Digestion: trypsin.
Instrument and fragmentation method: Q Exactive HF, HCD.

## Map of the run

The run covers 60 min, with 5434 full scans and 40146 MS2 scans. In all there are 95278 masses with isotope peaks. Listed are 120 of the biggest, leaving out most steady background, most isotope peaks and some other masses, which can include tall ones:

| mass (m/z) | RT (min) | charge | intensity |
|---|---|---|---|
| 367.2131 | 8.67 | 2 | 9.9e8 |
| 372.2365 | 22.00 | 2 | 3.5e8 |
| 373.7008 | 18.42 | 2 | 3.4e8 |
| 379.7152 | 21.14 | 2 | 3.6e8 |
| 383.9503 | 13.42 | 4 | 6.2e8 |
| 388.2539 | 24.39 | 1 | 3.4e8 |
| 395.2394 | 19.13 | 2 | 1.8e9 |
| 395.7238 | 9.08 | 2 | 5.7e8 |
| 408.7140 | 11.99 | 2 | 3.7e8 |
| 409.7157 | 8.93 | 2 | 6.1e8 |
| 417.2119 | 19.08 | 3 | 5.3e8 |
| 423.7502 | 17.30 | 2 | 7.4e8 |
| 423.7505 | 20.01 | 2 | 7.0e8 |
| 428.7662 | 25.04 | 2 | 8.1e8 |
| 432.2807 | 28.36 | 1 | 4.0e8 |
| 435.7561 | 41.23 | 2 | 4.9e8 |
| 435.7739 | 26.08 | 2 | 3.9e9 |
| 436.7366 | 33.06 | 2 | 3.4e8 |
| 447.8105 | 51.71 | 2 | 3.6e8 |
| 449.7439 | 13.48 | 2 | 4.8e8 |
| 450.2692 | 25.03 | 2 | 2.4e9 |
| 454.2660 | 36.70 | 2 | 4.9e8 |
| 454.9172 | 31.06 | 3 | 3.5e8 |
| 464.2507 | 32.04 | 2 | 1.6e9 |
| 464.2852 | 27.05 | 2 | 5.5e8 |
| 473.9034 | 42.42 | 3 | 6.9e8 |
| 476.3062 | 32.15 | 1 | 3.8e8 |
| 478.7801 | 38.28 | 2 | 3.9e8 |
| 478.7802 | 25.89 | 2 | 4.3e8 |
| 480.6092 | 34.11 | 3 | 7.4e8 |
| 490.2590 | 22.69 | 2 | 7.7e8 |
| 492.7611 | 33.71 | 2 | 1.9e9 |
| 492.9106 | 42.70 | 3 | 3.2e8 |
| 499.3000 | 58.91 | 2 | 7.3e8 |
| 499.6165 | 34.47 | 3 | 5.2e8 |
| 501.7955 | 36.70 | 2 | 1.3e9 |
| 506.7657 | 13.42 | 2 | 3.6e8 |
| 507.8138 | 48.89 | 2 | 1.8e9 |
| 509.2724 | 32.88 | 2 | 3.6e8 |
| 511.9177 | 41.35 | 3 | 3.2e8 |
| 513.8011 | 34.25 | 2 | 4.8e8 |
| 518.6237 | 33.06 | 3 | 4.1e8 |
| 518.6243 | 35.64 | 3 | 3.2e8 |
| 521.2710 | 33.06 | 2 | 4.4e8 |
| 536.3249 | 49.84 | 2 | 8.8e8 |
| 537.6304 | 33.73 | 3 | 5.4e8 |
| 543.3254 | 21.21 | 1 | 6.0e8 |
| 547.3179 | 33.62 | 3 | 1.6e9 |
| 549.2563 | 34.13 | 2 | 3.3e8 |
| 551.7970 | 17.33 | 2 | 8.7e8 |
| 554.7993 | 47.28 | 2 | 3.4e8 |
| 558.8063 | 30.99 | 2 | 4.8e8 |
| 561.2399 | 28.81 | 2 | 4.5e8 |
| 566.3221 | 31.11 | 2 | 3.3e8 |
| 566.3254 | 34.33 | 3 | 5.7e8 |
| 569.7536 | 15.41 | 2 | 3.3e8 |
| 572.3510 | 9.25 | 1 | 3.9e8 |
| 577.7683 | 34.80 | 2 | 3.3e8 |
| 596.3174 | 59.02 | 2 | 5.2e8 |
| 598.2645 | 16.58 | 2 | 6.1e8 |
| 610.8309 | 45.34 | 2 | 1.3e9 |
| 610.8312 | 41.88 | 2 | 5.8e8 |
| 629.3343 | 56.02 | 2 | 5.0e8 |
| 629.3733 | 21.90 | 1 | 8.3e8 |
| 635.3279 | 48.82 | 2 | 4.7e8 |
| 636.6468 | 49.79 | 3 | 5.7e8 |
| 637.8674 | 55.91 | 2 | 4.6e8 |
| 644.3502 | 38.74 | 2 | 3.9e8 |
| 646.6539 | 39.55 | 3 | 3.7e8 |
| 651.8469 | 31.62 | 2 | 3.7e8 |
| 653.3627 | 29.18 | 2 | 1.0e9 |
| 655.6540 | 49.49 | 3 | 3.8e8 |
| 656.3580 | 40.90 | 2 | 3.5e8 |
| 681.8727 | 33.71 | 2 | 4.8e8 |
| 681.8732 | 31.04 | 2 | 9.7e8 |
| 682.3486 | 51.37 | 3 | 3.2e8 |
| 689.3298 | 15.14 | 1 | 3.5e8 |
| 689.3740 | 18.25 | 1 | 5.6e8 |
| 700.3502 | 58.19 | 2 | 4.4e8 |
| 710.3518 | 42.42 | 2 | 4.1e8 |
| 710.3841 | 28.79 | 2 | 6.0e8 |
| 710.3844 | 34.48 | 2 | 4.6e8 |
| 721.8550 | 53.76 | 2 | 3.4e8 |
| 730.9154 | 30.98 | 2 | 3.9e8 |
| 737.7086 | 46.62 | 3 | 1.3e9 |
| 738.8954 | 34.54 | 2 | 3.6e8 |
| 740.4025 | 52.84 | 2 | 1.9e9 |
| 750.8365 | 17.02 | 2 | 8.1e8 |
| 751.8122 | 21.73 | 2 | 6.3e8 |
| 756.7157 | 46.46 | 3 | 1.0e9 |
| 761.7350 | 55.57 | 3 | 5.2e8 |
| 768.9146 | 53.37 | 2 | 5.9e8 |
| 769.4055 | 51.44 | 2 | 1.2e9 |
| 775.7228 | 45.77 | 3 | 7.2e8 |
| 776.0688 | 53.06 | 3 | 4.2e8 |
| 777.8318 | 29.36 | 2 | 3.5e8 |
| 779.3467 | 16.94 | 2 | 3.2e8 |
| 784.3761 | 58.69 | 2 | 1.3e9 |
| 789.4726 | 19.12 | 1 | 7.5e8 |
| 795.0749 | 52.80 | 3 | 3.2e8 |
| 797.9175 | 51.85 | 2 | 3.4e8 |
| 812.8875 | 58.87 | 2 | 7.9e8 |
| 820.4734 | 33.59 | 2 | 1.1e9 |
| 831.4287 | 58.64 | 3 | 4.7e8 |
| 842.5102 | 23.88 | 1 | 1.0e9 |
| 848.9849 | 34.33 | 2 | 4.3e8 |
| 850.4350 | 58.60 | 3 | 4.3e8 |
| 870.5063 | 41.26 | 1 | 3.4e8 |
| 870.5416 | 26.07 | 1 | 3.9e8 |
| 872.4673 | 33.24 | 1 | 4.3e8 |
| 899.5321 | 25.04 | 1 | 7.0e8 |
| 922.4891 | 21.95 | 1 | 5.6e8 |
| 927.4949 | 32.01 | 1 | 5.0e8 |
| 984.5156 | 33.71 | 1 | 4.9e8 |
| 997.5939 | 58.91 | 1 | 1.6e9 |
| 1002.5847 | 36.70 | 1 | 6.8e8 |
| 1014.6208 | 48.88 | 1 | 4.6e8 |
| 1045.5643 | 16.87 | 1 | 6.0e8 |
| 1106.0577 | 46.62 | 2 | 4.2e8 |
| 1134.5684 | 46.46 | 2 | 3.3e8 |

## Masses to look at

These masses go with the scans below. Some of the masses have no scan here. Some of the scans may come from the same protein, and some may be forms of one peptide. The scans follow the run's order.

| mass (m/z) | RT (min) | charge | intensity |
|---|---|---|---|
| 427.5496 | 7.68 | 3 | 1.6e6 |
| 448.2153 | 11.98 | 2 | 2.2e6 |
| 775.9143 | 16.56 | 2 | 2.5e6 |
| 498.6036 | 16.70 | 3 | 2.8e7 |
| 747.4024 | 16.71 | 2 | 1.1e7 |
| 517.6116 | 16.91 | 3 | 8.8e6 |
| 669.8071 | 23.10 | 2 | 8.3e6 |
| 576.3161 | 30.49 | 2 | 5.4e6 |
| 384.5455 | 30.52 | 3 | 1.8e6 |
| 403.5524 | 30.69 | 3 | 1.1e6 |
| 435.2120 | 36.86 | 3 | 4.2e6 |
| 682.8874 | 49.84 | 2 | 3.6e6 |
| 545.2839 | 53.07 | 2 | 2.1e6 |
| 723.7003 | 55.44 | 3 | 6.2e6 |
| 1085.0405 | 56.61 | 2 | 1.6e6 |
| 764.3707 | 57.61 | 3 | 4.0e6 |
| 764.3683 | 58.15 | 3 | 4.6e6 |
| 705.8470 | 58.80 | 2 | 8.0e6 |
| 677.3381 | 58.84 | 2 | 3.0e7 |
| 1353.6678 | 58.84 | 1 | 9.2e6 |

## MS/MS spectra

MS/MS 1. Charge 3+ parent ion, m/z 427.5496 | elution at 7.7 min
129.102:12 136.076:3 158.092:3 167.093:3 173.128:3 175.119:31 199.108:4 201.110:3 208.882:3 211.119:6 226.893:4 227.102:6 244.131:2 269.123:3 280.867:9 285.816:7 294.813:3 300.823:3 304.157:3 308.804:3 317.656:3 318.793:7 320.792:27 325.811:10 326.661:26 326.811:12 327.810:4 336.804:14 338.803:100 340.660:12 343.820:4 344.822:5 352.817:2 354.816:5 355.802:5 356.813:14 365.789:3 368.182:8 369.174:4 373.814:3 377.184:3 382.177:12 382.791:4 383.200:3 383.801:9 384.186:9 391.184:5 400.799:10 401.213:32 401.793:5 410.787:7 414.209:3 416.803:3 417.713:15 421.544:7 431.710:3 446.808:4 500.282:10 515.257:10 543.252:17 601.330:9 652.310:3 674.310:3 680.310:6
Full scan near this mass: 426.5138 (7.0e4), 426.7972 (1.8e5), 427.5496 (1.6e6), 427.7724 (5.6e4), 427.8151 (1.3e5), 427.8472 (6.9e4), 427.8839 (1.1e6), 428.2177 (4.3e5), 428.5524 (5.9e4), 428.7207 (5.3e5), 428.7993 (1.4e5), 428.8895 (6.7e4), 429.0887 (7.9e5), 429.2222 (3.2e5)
Interpreted peaks: 175.119 [y1], 401.213 [y3], 201.110 [y3²⁺], 500.282 [y4], 601.330 [y5], 414.209 [b3], 543.252 [b4], 680.310 [b5], 340.660 [b5²⁺], 391.184 [b6²⁺], 158.092 [y1-NH3], 383.200 [y3-H2O], 384.186 [y3-NH3], 211.119 [b2-NH3], 382.177 [b6-H2O²⁺], 431.710 [b7-H2O²⁺], 515.257 [a4], 421.544 [precursor-H2O³⁺]
Plausible peptides:
* ARE(cam)EHTVPER (prob. 0.60)
* AREE(cam)HTVPER (prob. 0.10)
* (cam)-AREEHTVPER (prob. 0.05)
Positional isomers that this scan does not fully resolve.

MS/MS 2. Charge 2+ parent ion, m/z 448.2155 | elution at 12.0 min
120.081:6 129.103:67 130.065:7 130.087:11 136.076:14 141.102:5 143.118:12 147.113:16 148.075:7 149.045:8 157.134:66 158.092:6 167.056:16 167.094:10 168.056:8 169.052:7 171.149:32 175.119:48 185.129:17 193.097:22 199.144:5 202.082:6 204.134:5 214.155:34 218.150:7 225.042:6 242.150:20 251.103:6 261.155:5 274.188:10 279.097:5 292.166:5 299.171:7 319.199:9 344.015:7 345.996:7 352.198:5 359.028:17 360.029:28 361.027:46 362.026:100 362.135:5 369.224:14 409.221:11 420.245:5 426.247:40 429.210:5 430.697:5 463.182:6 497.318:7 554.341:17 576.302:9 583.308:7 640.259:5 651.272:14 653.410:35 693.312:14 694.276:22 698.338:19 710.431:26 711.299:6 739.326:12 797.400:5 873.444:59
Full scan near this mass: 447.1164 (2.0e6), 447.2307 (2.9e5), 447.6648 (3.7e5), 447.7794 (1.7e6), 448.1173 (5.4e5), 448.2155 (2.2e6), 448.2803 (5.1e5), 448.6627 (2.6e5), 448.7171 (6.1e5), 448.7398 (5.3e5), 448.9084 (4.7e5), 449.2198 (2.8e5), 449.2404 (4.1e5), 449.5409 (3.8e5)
Interpreted peaks: no ion series assigned
Plausible peptides: unidentified

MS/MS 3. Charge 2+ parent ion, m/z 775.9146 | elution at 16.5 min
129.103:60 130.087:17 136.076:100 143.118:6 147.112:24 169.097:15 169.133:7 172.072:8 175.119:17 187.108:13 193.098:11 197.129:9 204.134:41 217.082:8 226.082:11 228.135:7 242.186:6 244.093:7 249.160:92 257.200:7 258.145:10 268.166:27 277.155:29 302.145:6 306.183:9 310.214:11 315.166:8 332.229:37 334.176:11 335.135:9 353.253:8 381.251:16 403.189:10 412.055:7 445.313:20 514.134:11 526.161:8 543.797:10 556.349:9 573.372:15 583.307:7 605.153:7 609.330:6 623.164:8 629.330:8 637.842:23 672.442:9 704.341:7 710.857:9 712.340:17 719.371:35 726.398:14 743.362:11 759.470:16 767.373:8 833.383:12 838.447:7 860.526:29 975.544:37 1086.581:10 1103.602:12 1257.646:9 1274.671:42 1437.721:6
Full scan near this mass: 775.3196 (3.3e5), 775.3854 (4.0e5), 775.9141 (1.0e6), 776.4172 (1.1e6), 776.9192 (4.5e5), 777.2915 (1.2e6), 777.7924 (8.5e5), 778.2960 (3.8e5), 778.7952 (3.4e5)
Interpreted peaks: 147.112 [y1], 332.229 [y2], 445.313 [y3], 573.372 [y4], 672.442 [y5], 759.470 [y6], 860.526 [y7], 975.544 [y8], 1103.602 [y9], 609.330 [y10²⁺], 1274.671 [y11], 637.842 [y11²⁺], 1437.721 [y12], 719.371 [y12²⁺], 277.155 [b2], 334.176 [b3], 129.103 [y1-H2O], 130.087 [y1-NH3], 556.349 [y4-NH3], 1086.581 [y9-NH3], 543.797 [y9-NH3²⁺], 1257.646 [y11-NH3], 629.330 [y11-NH3²⁺], 710.857 [y12-NH3²⁺], 249.160 [a2], 306.183 [a3], 169.097 [internal-SV-H2O], 172.072 [internal-GN], 187.108 [internal-SV], 217.082 [internal-DT], 228.135 [internal-VQ], 244.093 [internal-QD], 315.166 [internal-SVQ], 335.135 [internal-YGN], 136.076 [immonium Y]
Plausible peptides:
* IYGNQDTSVQLK(cam)K (prob. 0.75)

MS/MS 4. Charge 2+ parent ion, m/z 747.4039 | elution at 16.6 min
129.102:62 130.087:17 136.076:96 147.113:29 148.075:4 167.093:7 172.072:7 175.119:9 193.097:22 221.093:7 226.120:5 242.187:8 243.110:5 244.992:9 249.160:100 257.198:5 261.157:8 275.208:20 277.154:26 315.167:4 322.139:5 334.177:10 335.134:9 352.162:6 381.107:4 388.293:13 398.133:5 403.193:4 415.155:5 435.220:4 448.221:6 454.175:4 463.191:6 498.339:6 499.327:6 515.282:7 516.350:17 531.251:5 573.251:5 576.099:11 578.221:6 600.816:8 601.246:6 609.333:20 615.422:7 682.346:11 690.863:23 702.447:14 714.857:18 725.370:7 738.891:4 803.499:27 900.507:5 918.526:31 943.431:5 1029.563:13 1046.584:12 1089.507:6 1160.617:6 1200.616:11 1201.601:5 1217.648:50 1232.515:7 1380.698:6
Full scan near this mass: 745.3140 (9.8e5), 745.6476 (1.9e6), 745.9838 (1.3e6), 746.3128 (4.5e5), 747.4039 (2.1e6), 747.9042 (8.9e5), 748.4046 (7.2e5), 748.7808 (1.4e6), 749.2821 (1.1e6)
Interpreted peaks: 147.113 [y1], 275.208 [y2], 388.293 [y3], 516.350 [y4], 615.422 [y5], 702.447 [y6], 803.499 [y7], 918.526 [y8], 1046.584 [y9], 1160.617 [y10], 1217.648 [y11], 609.333 [y11²⁺], 1380.698 [y12], 690.863 [y12²⁺], 277.154 [b2], 334.177 [b3], 448.221 [b4], 129.102 [y1-H2O], 130.087 [y1-NH3], 257.198 [y2-H2O], 498.339 [y4-H2O], 499.327 [y4-NH3], 900.507 [y8-H2O], 1029.563 [y9-NH3], 515.282 [y9-NH3²⁺], 1200.616 [y11-NH3], 600.816 [y11-NH3²⁺], 682.346 [y12-NH3²⁺], 249.160 [a2], 738.891 [precursor-NH3²⁺], 172.072 [internal-GN], 193.097 [internal-YG-CO], 221.093 [internal-YG], 242.187 [internal-LK], 243.110 [internal-NQ], 315.167 [internal-SVQ], 335.134 [internal-YGN], 415.155 [internal-GNQD], 463.191 [internal-YGNQ], 136.076 [immonium Y]
Plausible peptides:
* IYGNQDTSVQLKK (prob. 0.99)

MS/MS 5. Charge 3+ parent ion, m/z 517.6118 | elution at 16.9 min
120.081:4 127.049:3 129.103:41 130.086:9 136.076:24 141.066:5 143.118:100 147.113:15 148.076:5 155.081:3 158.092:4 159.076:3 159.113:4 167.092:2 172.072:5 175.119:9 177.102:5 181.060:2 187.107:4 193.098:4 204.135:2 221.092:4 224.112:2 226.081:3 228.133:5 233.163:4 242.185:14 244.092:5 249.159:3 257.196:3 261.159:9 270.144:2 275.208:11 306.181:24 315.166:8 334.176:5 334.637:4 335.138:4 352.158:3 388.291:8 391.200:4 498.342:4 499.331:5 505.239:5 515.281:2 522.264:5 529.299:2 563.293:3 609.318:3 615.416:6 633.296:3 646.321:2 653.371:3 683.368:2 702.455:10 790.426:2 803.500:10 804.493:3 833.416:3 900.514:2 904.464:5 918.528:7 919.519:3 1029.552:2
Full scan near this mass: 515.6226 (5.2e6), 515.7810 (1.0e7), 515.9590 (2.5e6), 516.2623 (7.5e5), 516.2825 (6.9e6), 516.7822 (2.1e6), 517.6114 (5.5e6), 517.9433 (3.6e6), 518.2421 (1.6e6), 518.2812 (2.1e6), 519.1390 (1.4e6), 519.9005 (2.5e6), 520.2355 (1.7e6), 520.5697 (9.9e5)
Compared with scan 4, the neutral mass is about 57.02 Da heavier. The peaks in common include that scan's y1, y2, y3, y5, y6, y7 and y8. Moved by the same mass: that scan's b2 to 334.176, b3 to 391.200, b4 to 505.239.
Interpreted peaks: 147.113 [y1], 275.208 [y2], 388.291 [y3], 615.416 [y5], 702.455 [y6], 803.500 [y7], 918.528 [y8], 609.318 [y11²⁺], 334.176 [b2], 391.200 [b3], 505.239 [b4], 633.296 [b5], 129.103 [y1-H2O], 130.086 [y1-NH3], 257.196 [y2-H2O], 498.342 [y4-H2O], 499.331 [y4-NH3], 900.514 [y8-H2O], 1029.552 [y9-NH3], 515.281 [y9-NH3²⁺], 143.118 [a1], 306.181 [a2], 159.113 [internal-SV-CO], 172.072 [internal-GN], 187.107 [internal-SV], 193.098 [internal-YG-CO], 221.092 [internal-YG], 228.133 [internal-VQ], 242.185 [internal-LK], 244.092 [internal-QD], 315.166 [internal-SVQ], 335.138 [internal-YGN], 136.076 [immonium Y]
Plausible peptides:
* (cam)-IYGNQDTSVQLKK (prob. 0.75)

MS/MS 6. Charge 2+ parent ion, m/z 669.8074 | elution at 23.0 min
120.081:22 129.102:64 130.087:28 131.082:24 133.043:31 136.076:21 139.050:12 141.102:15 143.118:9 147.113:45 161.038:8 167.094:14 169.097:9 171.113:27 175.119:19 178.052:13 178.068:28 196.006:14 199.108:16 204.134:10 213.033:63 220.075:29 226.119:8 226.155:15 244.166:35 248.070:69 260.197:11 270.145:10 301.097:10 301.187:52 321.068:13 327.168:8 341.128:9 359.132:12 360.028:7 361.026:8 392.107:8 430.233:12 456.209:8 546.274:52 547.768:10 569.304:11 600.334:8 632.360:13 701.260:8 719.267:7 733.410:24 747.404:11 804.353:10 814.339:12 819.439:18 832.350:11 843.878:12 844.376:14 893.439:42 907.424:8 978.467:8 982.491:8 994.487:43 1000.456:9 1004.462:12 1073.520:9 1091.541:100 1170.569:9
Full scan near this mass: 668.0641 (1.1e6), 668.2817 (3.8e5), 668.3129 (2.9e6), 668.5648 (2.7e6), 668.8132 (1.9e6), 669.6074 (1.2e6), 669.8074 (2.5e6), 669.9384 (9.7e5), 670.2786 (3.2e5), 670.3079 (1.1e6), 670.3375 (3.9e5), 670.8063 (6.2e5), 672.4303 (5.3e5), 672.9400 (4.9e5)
Interpreted peaks: 147.113 [y1], 260.197 [y2], 632.360 [y5], 733.410 [y6], 893.439 [y7], 994.487 [y8], 1091.541 [y9], 546.274 [y9²⁺], 248.070 [b2], 129.102 [y1-H2O], 130.087 [y1-NH3], 1073.520 [y9-H2O], 220.075 [a2], 719.267 [internal-PTC(cam)TD(cam)S], 133.043 [immonium C(cam)]
Plausible peptides:
* SC(cam)PTC(cam)TD(cam)SLLK (prob. 0.70)

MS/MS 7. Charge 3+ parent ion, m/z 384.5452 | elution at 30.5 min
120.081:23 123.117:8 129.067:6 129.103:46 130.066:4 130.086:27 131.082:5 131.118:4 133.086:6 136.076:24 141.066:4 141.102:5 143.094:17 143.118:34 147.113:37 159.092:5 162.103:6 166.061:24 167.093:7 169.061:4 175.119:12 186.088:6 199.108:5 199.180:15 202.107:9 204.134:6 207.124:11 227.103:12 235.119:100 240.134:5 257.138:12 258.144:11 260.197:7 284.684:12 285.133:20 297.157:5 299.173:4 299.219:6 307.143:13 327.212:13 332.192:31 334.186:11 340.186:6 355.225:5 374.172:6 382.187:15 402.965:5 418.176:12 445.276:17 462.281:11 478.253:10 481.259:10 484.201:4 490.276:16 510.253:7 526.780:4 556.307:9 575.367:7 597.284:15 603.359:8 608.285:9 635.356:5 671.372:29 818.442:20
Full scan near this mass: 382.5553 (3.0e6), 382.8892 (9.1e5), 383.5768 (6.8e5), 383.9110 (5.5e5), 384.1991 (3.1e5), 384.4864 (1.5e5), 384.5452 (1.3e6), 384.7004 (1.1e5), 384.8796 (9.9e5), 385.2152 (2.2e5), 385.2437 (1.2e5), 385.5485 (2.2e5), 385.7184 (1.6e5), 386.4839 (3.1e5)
Interpreted peaks: 147.113 [y1], 332.192 [y3], 445.276 [y4], 671.372 [y6], 818.442 [y7], 478.253 [y8²⁺], 526.780 [y9²⁺], 334.186 [b3], 481.259 [b4], 129.103 [y1-H2O], 130.086 [y1-NH3], 258.144 [y2-NH3], 556.307 [y5-H2O], 299.173 [internal-IGQ], 340.186 [internal-PEI], 374.172 [internal-FPE], 382.187 [internal-PHF], 608.285 [internal-PHFPE], 120.081 [immonium F]
Plausible peptides:
* VPHFPEIGQK (prob. 0.99)

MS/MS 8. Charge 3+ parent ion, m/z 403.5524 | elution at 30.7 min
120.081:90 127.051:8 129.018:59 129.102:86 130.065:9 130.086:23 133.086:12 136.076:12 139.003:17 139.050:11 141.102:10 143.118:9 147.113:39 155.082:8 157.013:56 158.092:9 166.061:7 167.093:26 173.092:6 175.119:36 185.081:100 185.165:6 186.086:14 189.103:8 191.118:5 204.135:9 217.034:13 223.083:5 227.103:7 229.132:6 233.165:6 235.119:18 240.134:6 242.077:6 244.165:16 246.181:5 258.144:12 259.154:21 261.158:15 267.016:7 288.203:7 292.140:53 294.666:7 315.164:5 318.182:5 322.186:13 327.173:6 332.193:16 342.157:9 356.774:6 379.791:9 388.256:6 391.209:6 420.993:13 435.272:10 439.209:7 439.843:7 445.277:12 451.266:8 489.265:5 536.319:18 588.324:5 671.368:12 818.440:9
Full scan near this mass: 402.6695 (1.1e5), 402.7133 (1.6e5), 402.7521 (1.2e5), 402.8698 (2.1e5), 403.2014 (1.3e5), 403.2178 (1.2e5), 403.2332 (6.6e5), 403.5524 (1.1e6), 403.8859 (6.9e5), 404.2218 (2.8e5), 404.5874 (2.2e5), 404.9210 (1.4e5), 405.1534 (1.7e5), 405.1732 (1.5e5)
Interpreted peaks: 147.113 [y1], 332.193 [y3], 445.277 [y4], 671.368 [y6], 818.440 [y7], 391.209 [b3], 129.102 [y1-H2O], 130.086 [y1-NH3], 258.144 [y2-NH3], 315.164 [y3-NH3], 439.209 [internal-PH(cam)F], 120.081 [immonium F]
Plausible peptides:
* VPH(cam)FPEIGQK (prob. 0.50)
* (cam)-VPHFPEIGQK (prob. 0.25)
Positional isomers that this scan does not fully resolve.

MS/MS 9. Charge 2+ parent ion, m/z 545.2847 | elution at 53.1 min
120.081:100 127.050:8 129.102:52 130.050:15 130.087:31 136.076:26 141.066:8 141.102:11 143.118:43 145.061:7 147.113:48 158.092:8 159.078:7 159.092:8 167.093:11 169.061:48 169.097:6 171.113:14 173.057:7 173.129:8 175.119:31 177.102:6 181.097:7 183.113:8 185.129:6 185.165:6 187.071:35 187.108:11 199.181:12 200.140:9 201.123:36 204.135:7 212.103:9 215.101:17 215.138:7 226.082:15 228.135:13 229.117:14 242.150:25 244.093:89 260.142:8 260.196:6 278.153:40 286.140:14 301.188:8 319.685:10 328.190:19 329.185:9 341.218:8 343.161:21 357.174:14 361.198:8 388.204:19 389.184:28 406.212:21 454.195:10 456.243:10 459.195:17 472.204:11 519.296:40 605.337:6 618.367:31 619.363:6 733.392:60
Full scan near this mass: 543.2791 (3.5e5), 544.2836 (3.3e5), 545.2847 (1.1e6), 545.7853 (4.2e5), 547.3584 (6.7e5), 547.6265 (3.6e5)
Interpreted peaks: 147.113 [y1], 278.153 [y2], 406.212 [y3], 519.296 [y4], 618.367 [y5], 733.392 [y6], 173.057 [b2], 244.093 [b3], 357.174 [b4], 472.204 [b5], 129.102 [y1-H2O], 130.087 [y1-NH3], 260.142 [y2-H2O], 388.204 [y3-H2O], 389.184 [y3-NH3], 226.082 [b3-H2O], 454.195 [b5-H2O], 145.061 [a2], 329.185 [a4], 242.150 [internal-GAL], 341.218 [internal-VLQ], 456.243 [internal-DVLQ]
Plausible peptides:
* (fo)-SGALDVLQMK (prob. 0.75)

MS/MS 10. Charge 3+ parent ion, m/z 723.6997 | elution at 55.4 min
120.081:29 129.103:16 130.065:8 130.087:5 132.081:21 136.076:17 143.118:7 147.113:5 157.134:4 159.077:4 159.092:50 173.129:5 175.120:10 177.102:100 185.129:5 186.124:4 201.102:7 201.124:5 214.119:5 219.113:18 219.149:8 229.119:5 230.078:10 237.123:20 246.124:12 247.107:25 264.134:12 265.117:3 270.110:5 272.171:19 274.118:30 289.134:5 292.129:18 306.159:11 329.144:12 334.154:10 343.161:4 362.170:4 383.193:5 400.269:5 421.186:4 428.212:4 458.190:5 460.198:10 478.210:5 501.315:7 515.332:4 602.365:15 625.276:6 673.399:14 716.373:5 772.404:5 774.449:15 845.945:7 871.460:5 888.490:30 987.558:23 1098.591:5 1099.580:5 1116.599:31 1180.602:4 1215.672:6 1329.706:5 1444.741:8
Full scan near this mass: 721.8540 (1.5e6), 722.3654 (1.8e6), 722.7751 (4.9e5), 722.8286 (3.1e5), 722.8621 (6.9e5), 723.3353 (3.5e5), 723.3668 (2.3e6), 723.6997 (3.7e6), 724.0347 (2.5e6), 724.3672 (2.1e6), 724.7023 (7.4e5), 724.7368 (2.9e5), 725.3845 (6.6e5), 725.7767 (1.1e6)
Interpreted peaks: 175.120 [y1], 272.171 [y2], 400.269 [y3], 501.315 [y4], 602.365 [y5], 673.399 [y6], 774.449 [y7], 888.490 [y8], 987.558 [y9], 1116.599 [y10], 1215.672 [y11], 292.129 [b2], 478.210 [b3], 625.276 [b4], 871.460 [y8-NH3], 1098.591 [y10-H2O], 1099.580 [y10-NH3], 274.118 [b2-H2O], 460.198 [b3-H2O], 177.102 [a1], 264.134 [a2], 186.124 [internal-VN-CO], 201.124 [internal-VE-CO], 214.119 [internal-VN], 229.119 [internal-VE], 306.159 [internal-WF-CO], 334.154 [internal-WF], 343.161 [internal-EVN], 362.170 [internal-FVD], 421.186 [internal-SWF], 120.081 [immonium F], 159.092 [immonium W]
Plausible peptides:
* (cam)-FSWFVDDVEVNTATTKPR (prob. 0.40)

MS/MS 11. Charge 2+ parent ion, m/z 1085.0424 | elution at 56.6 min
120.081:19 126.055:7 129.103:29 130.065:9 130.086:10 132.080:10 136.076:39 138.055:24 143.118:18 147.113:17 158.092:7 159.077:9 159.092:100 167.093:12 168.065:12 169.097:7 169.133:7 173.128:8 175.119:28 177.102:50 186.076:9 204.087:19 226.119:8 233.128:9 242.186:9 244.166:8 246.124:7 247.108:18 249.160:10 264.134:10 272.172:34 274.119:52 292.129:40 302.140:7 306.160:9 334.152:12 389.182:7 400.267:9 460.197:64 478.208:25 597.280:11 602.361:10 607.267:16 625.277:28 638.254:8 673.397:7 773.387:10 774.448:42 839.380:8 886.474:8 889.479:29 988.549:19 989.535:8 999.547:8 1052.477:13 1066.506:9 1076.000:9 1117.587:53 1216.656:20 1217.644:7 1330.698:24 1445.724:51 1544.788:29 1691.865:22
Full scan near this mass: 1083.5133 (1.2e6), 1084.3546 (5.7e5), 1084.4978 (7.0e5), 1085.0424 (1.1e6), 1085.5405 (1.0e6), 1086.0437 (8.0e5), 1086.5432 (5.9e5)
Interpreted peaks: 175.119 [y1], 272.172 [y2], 400.267 [y3], 602.361 [y5], 673.397 [y6], 774.448 [y7], 1330.698 [y12], 1445.724 [y13], 1544.788 [y14], 1691.865 [y15], 292.129 [b2], 478.208 [b3], 625.277 [b4], 839.380 [b6], 158.092 [y1-NH3], 274.119 [b2-H2O], 460.197 [b3-H2O], 607.267 [b4-H2O], 177.102 [a1], 264.134 [a2], 597.280 [a4], 120.081 [immonium F], 159.092 [immonium W]
Plausible peptides:
* (cam)-FSWFVDDVEVNTATTKPR (prob. 0.70)

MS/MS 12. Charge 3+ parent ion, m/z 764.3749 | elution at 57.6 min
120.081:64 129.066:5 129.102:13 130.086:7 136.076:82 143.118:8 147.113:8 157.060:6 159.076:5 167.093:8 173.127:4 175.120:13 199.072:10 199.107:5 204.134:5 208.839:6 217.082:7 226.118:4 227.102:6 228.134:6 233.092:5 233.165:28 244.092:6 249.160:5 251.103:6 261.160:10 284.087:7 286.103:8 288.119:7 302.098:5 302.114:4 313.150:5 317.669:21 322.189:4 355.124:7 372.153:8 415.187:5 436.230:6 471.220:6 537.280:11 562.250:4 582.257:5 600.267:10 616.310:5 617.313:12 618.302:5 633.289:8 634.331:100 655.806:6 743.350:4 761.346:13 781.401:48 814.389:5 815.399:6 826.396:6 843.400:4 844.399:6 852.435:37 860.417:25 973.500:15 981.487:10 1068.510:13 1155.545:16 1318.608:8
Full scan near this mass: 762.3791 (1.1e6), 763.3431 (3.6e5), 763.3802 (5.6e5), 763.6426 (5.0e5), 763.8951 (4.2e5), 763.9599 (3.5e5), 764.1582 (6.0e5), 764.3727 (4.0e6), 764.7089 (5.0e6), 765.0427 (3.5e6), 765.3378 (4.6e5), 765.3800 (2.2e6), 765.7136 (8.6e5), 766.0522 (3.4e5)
Interpreted peaks: 175.120 [y1], 322.189 [y2], 436.230 [y3], 537.280 [y4], 634.331 [y5], 317.669 [y5²⁺], 781.401 [y6], 852.435 [y7], 981.487 [y8], 1068.510 [y9], 1155.545 [y10], 1318.608 [y11], 261.160 [b2], 562.250 [b4], 633.289 [b5], 761.346 [b6], 860.417 [b7], 973.500 [b8], 233.165 [a2], 199.072 [internal-SE-H2O], 199.107 [internal-PT], 217.082 [internal-SE], 228.134 [internal-QV], 233.092 [internal-YS-H2O], 244.092 [internal-D(cam)A], 251.103 [internal-YS], 284.087 [internal-ED(cam)-H2O], 288.119 [internal-SEA], 302.098 [internal-ED(cam)], 313.150 [internal-PTN], 372.153 [internal-D(cam)AQ], 471.220 [internal-D(cam)AQV], 120.081 [immonium F], 136.076 [immonium Y]
Plausible peptides:
* FIED(cam)AQVLYSSEAFPTNFR (prob. 0.40)
* FIE(cam)DAQVLYSSEAFPTNFR (prob. 0.30)
Positional isomers that this scan does not fully resolve.

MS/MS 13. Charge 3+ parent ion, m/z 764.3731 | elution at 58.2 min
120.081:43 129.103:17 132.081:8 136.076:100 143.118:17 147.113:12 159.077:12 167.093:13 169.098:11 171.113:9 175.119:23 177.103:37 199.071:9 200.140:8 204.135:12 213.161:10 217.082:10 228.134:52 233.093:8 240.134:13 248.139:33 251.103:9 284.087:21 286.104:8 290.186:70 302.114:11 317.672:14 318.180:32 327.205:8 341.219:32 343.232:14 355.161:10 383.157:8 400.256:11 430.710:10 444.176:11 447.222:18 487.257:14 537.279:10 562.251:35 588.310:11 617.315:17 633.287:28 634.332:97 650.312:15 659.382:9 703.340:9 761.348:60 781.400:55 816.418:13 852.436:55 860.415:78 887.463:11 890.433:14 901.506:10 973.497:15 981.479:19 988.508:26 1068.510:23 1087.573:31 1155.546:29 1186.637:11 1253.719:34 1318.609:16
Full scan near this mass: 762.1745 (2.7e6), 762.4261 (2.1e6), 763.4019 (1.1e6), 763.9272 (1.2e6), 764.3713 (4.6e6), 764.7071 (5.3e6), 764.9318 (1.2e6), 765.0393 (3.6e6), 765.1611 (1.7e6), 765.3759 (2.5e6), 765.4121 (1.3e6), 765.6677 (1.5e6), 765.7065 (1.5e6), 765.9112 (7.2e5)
Interpreted peaks: 175.119 [y1], 537.279 [y4], 634.332 [y5], 317.672 [y5²⁺], 781.400 [y6], 852.436 [y7], 981.479 [y8], 1068.510 [y9], 1155.546 [y10], 1318.609 [y11], 318.180 [b2], 447.222 [b3], 562.251 [b4], 633.287 [b5], 761.348 [b6], 860.415 [b7], 973.497 [b8], 177.103 [a1], 290.186 [a2], 199.071 [internal-SE-H2O], 200.140 [internal-QV-CO], 213.161 [internal-VL], 217.082 [internal-SE], 228.134 [internal-QV], 233.093 [internal-YS-H2O], 251.103 [internal-YS], 341.219 [internal-QVL], 444.176 [internal-EDAQ], 120.081 [immonium F], 136.076 [immonium Y]
Plausible peptides:
* (cam)-FIEDAQVLYSSEAFPTNFR (prob. 0.70)

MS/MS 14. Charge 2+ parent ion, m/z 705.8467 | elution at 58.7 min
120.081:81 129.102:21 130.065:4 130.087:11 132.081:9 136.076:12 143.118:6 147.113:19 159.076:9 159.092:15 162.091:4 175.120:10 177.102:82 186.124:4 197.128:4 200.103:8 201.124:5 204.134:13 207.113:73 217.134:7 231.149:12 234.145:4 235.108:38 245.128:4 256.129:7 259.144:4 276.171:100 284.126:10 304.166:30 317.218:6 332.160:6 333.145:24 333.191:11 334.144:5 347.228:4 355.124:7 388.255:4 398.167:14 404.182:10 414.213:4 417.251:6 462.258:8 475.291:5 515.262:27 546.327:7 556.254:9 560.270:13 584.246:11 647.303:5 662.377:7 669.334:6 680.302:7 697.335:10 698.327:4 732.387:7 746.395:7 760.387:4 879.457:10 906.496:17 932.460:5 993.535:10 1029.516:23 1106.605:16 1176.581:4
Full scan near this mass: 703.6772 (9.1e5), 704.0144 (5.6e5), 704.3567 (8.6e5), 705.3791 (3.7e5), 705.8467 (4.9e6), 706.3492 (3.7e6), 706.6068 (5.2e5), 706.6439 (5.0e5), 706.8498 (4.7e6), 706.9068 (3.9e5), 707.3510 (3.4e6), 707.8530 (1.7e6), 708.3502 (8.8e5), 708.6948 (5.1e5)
Interpreted peaks: 147.113 [y1], 333.191 [y2], 746.395 [y5], 932.460 [y6], 1029.516 [y7], 515.262 [y7²⁺], 1176.581 [y8], 235.108 [b2], 129.102 [y1-H2O], 130.087 [y1-NH3], 207.113 [a2], 697.335 [precursor-NH3²⁺], 398.167 [internal-PE(cam)N], 414.213 [internal-NWL], 584.246 [internal-PE(cam)NW], 120.081 [immonium F], 159.092 [immonium W]
Plausible peptides:
* SFFPE(cam)NWLWK (prob. 0.90)

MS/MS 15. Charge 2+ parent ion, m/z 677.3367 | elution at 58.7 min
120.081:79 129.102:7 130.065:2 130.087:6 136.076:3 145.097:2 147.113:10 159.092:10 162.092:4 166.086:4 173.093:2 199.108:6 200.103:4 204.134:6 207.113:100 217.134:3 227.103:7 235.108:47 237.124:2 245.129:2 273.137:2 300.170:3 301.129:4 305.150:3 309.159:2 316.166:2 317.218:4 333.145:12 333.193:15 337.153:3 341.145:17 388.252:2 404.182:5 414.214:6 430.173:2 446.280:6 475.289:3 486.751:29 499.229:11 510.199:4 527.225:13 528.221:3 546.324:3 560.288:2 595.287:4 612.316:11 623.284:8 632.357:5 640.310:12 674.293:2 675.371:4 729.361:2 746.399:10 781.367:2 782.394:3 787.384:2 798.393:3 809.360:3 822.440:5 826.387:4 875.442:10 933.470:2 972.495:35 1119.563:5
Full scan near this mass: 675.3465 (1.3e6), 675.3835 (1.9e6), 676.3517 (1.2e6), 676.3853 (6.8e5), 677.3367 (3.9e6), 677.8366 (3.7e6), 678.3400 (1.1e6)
Against scan 14, this peptide measures about 57.02 Da lighter. Shared peaks include scan 14's b2, y1, y2 and y5. Moved by the same mass, divided by the ion's charge: scan 14's y6 to 875.442, y7 to 972.495, y7²⁺ to 486.751, y8 to 1119.563.
Interpreted peaks: 147.113 [y1], 333.193 [y2], 446.280 [y3], 632.357 [y4], 746.399 [y5], 875.442 [y6], 972.495 [y7], 486.751 [y7²⁺], 1119.563 [y8], 560.288 [y8²⁺], 235.108 [b2], 129.102 [y1-H2O], 130.087 [y1-NH3], 316.166 [y2-NH3], 207.113 [a2], 199.108 [internal-PE-CO], 217.134 [internal-FP-CO], 227.103 [internal-PE], 245.129 [internal-FP], 273.137 [internal-NW-CO], 300.170 [internal-WL], 301.129 [internal-NW], 341.145 [internal-PEN], 414.214 [internal-NWL], 430.173 [internal-ENW], 527.225 [internal-PENW], 640.310 [internal-PENWL], 826.387 [internal-PENWLW], 120.081 [immonium F], 159.092 [immonium W]
Plausible peptides:
* SFFPENWLWK (prob. 0.99)

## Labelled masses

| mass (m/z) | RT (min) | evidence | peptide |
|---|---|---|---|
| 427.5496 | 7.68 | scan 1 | ARE(cam)EHTVPER (uncertain) |
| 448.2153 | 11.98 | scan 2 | not assigned |
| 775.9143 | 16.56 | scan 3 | IYGNQDTSVQLK(cam)K (uncertain) |
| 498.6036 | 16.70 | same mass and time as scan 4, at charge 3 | IYGNQDTSVQLKK |
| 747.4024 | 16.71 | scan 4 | IYGNQDTSVQLKK |
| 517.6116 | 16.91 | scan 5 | (cam)-IYGNQDTSVQLKK (uncertain) |
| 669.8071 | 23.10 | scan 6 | SC(cam)PTC(cam)TD(cam)SLLK (uncertain) |
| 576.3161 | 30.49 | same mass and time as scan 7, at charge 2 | VPHFPEIGQK |
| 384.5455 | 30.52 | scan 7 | VPHFPEIGQK |
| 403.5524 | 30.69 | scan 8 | VPH(cam)FPEIGQK (only a guess) |
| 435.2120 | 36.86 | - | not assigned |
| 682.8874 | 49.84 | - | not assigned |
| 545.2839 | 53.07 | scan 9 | (fo)-SGALDVLQMK (uncertain) |
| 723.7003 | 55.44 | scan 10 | (cam)-FSWFVDDVEVNTATTKPR (only a guess) |
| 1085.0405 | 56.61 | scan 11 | (cam)-FSWFVDDVEVNTATTKPR (uncertain) |
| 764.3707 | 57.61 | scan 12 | FIED(cam)AQVLYSSEAFPTNFR (only a guess) |
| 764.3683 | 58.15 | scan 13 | (cam)-FIEDAQVLYSSEAFPTNFR (uncertain) |
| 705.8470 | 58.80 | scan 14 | SFFPE(cam)NWLWK |
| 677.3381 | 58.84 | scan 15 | SFFPENWLWK |
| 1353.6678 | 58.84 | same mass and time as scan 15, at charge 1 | SFFPENWLWK |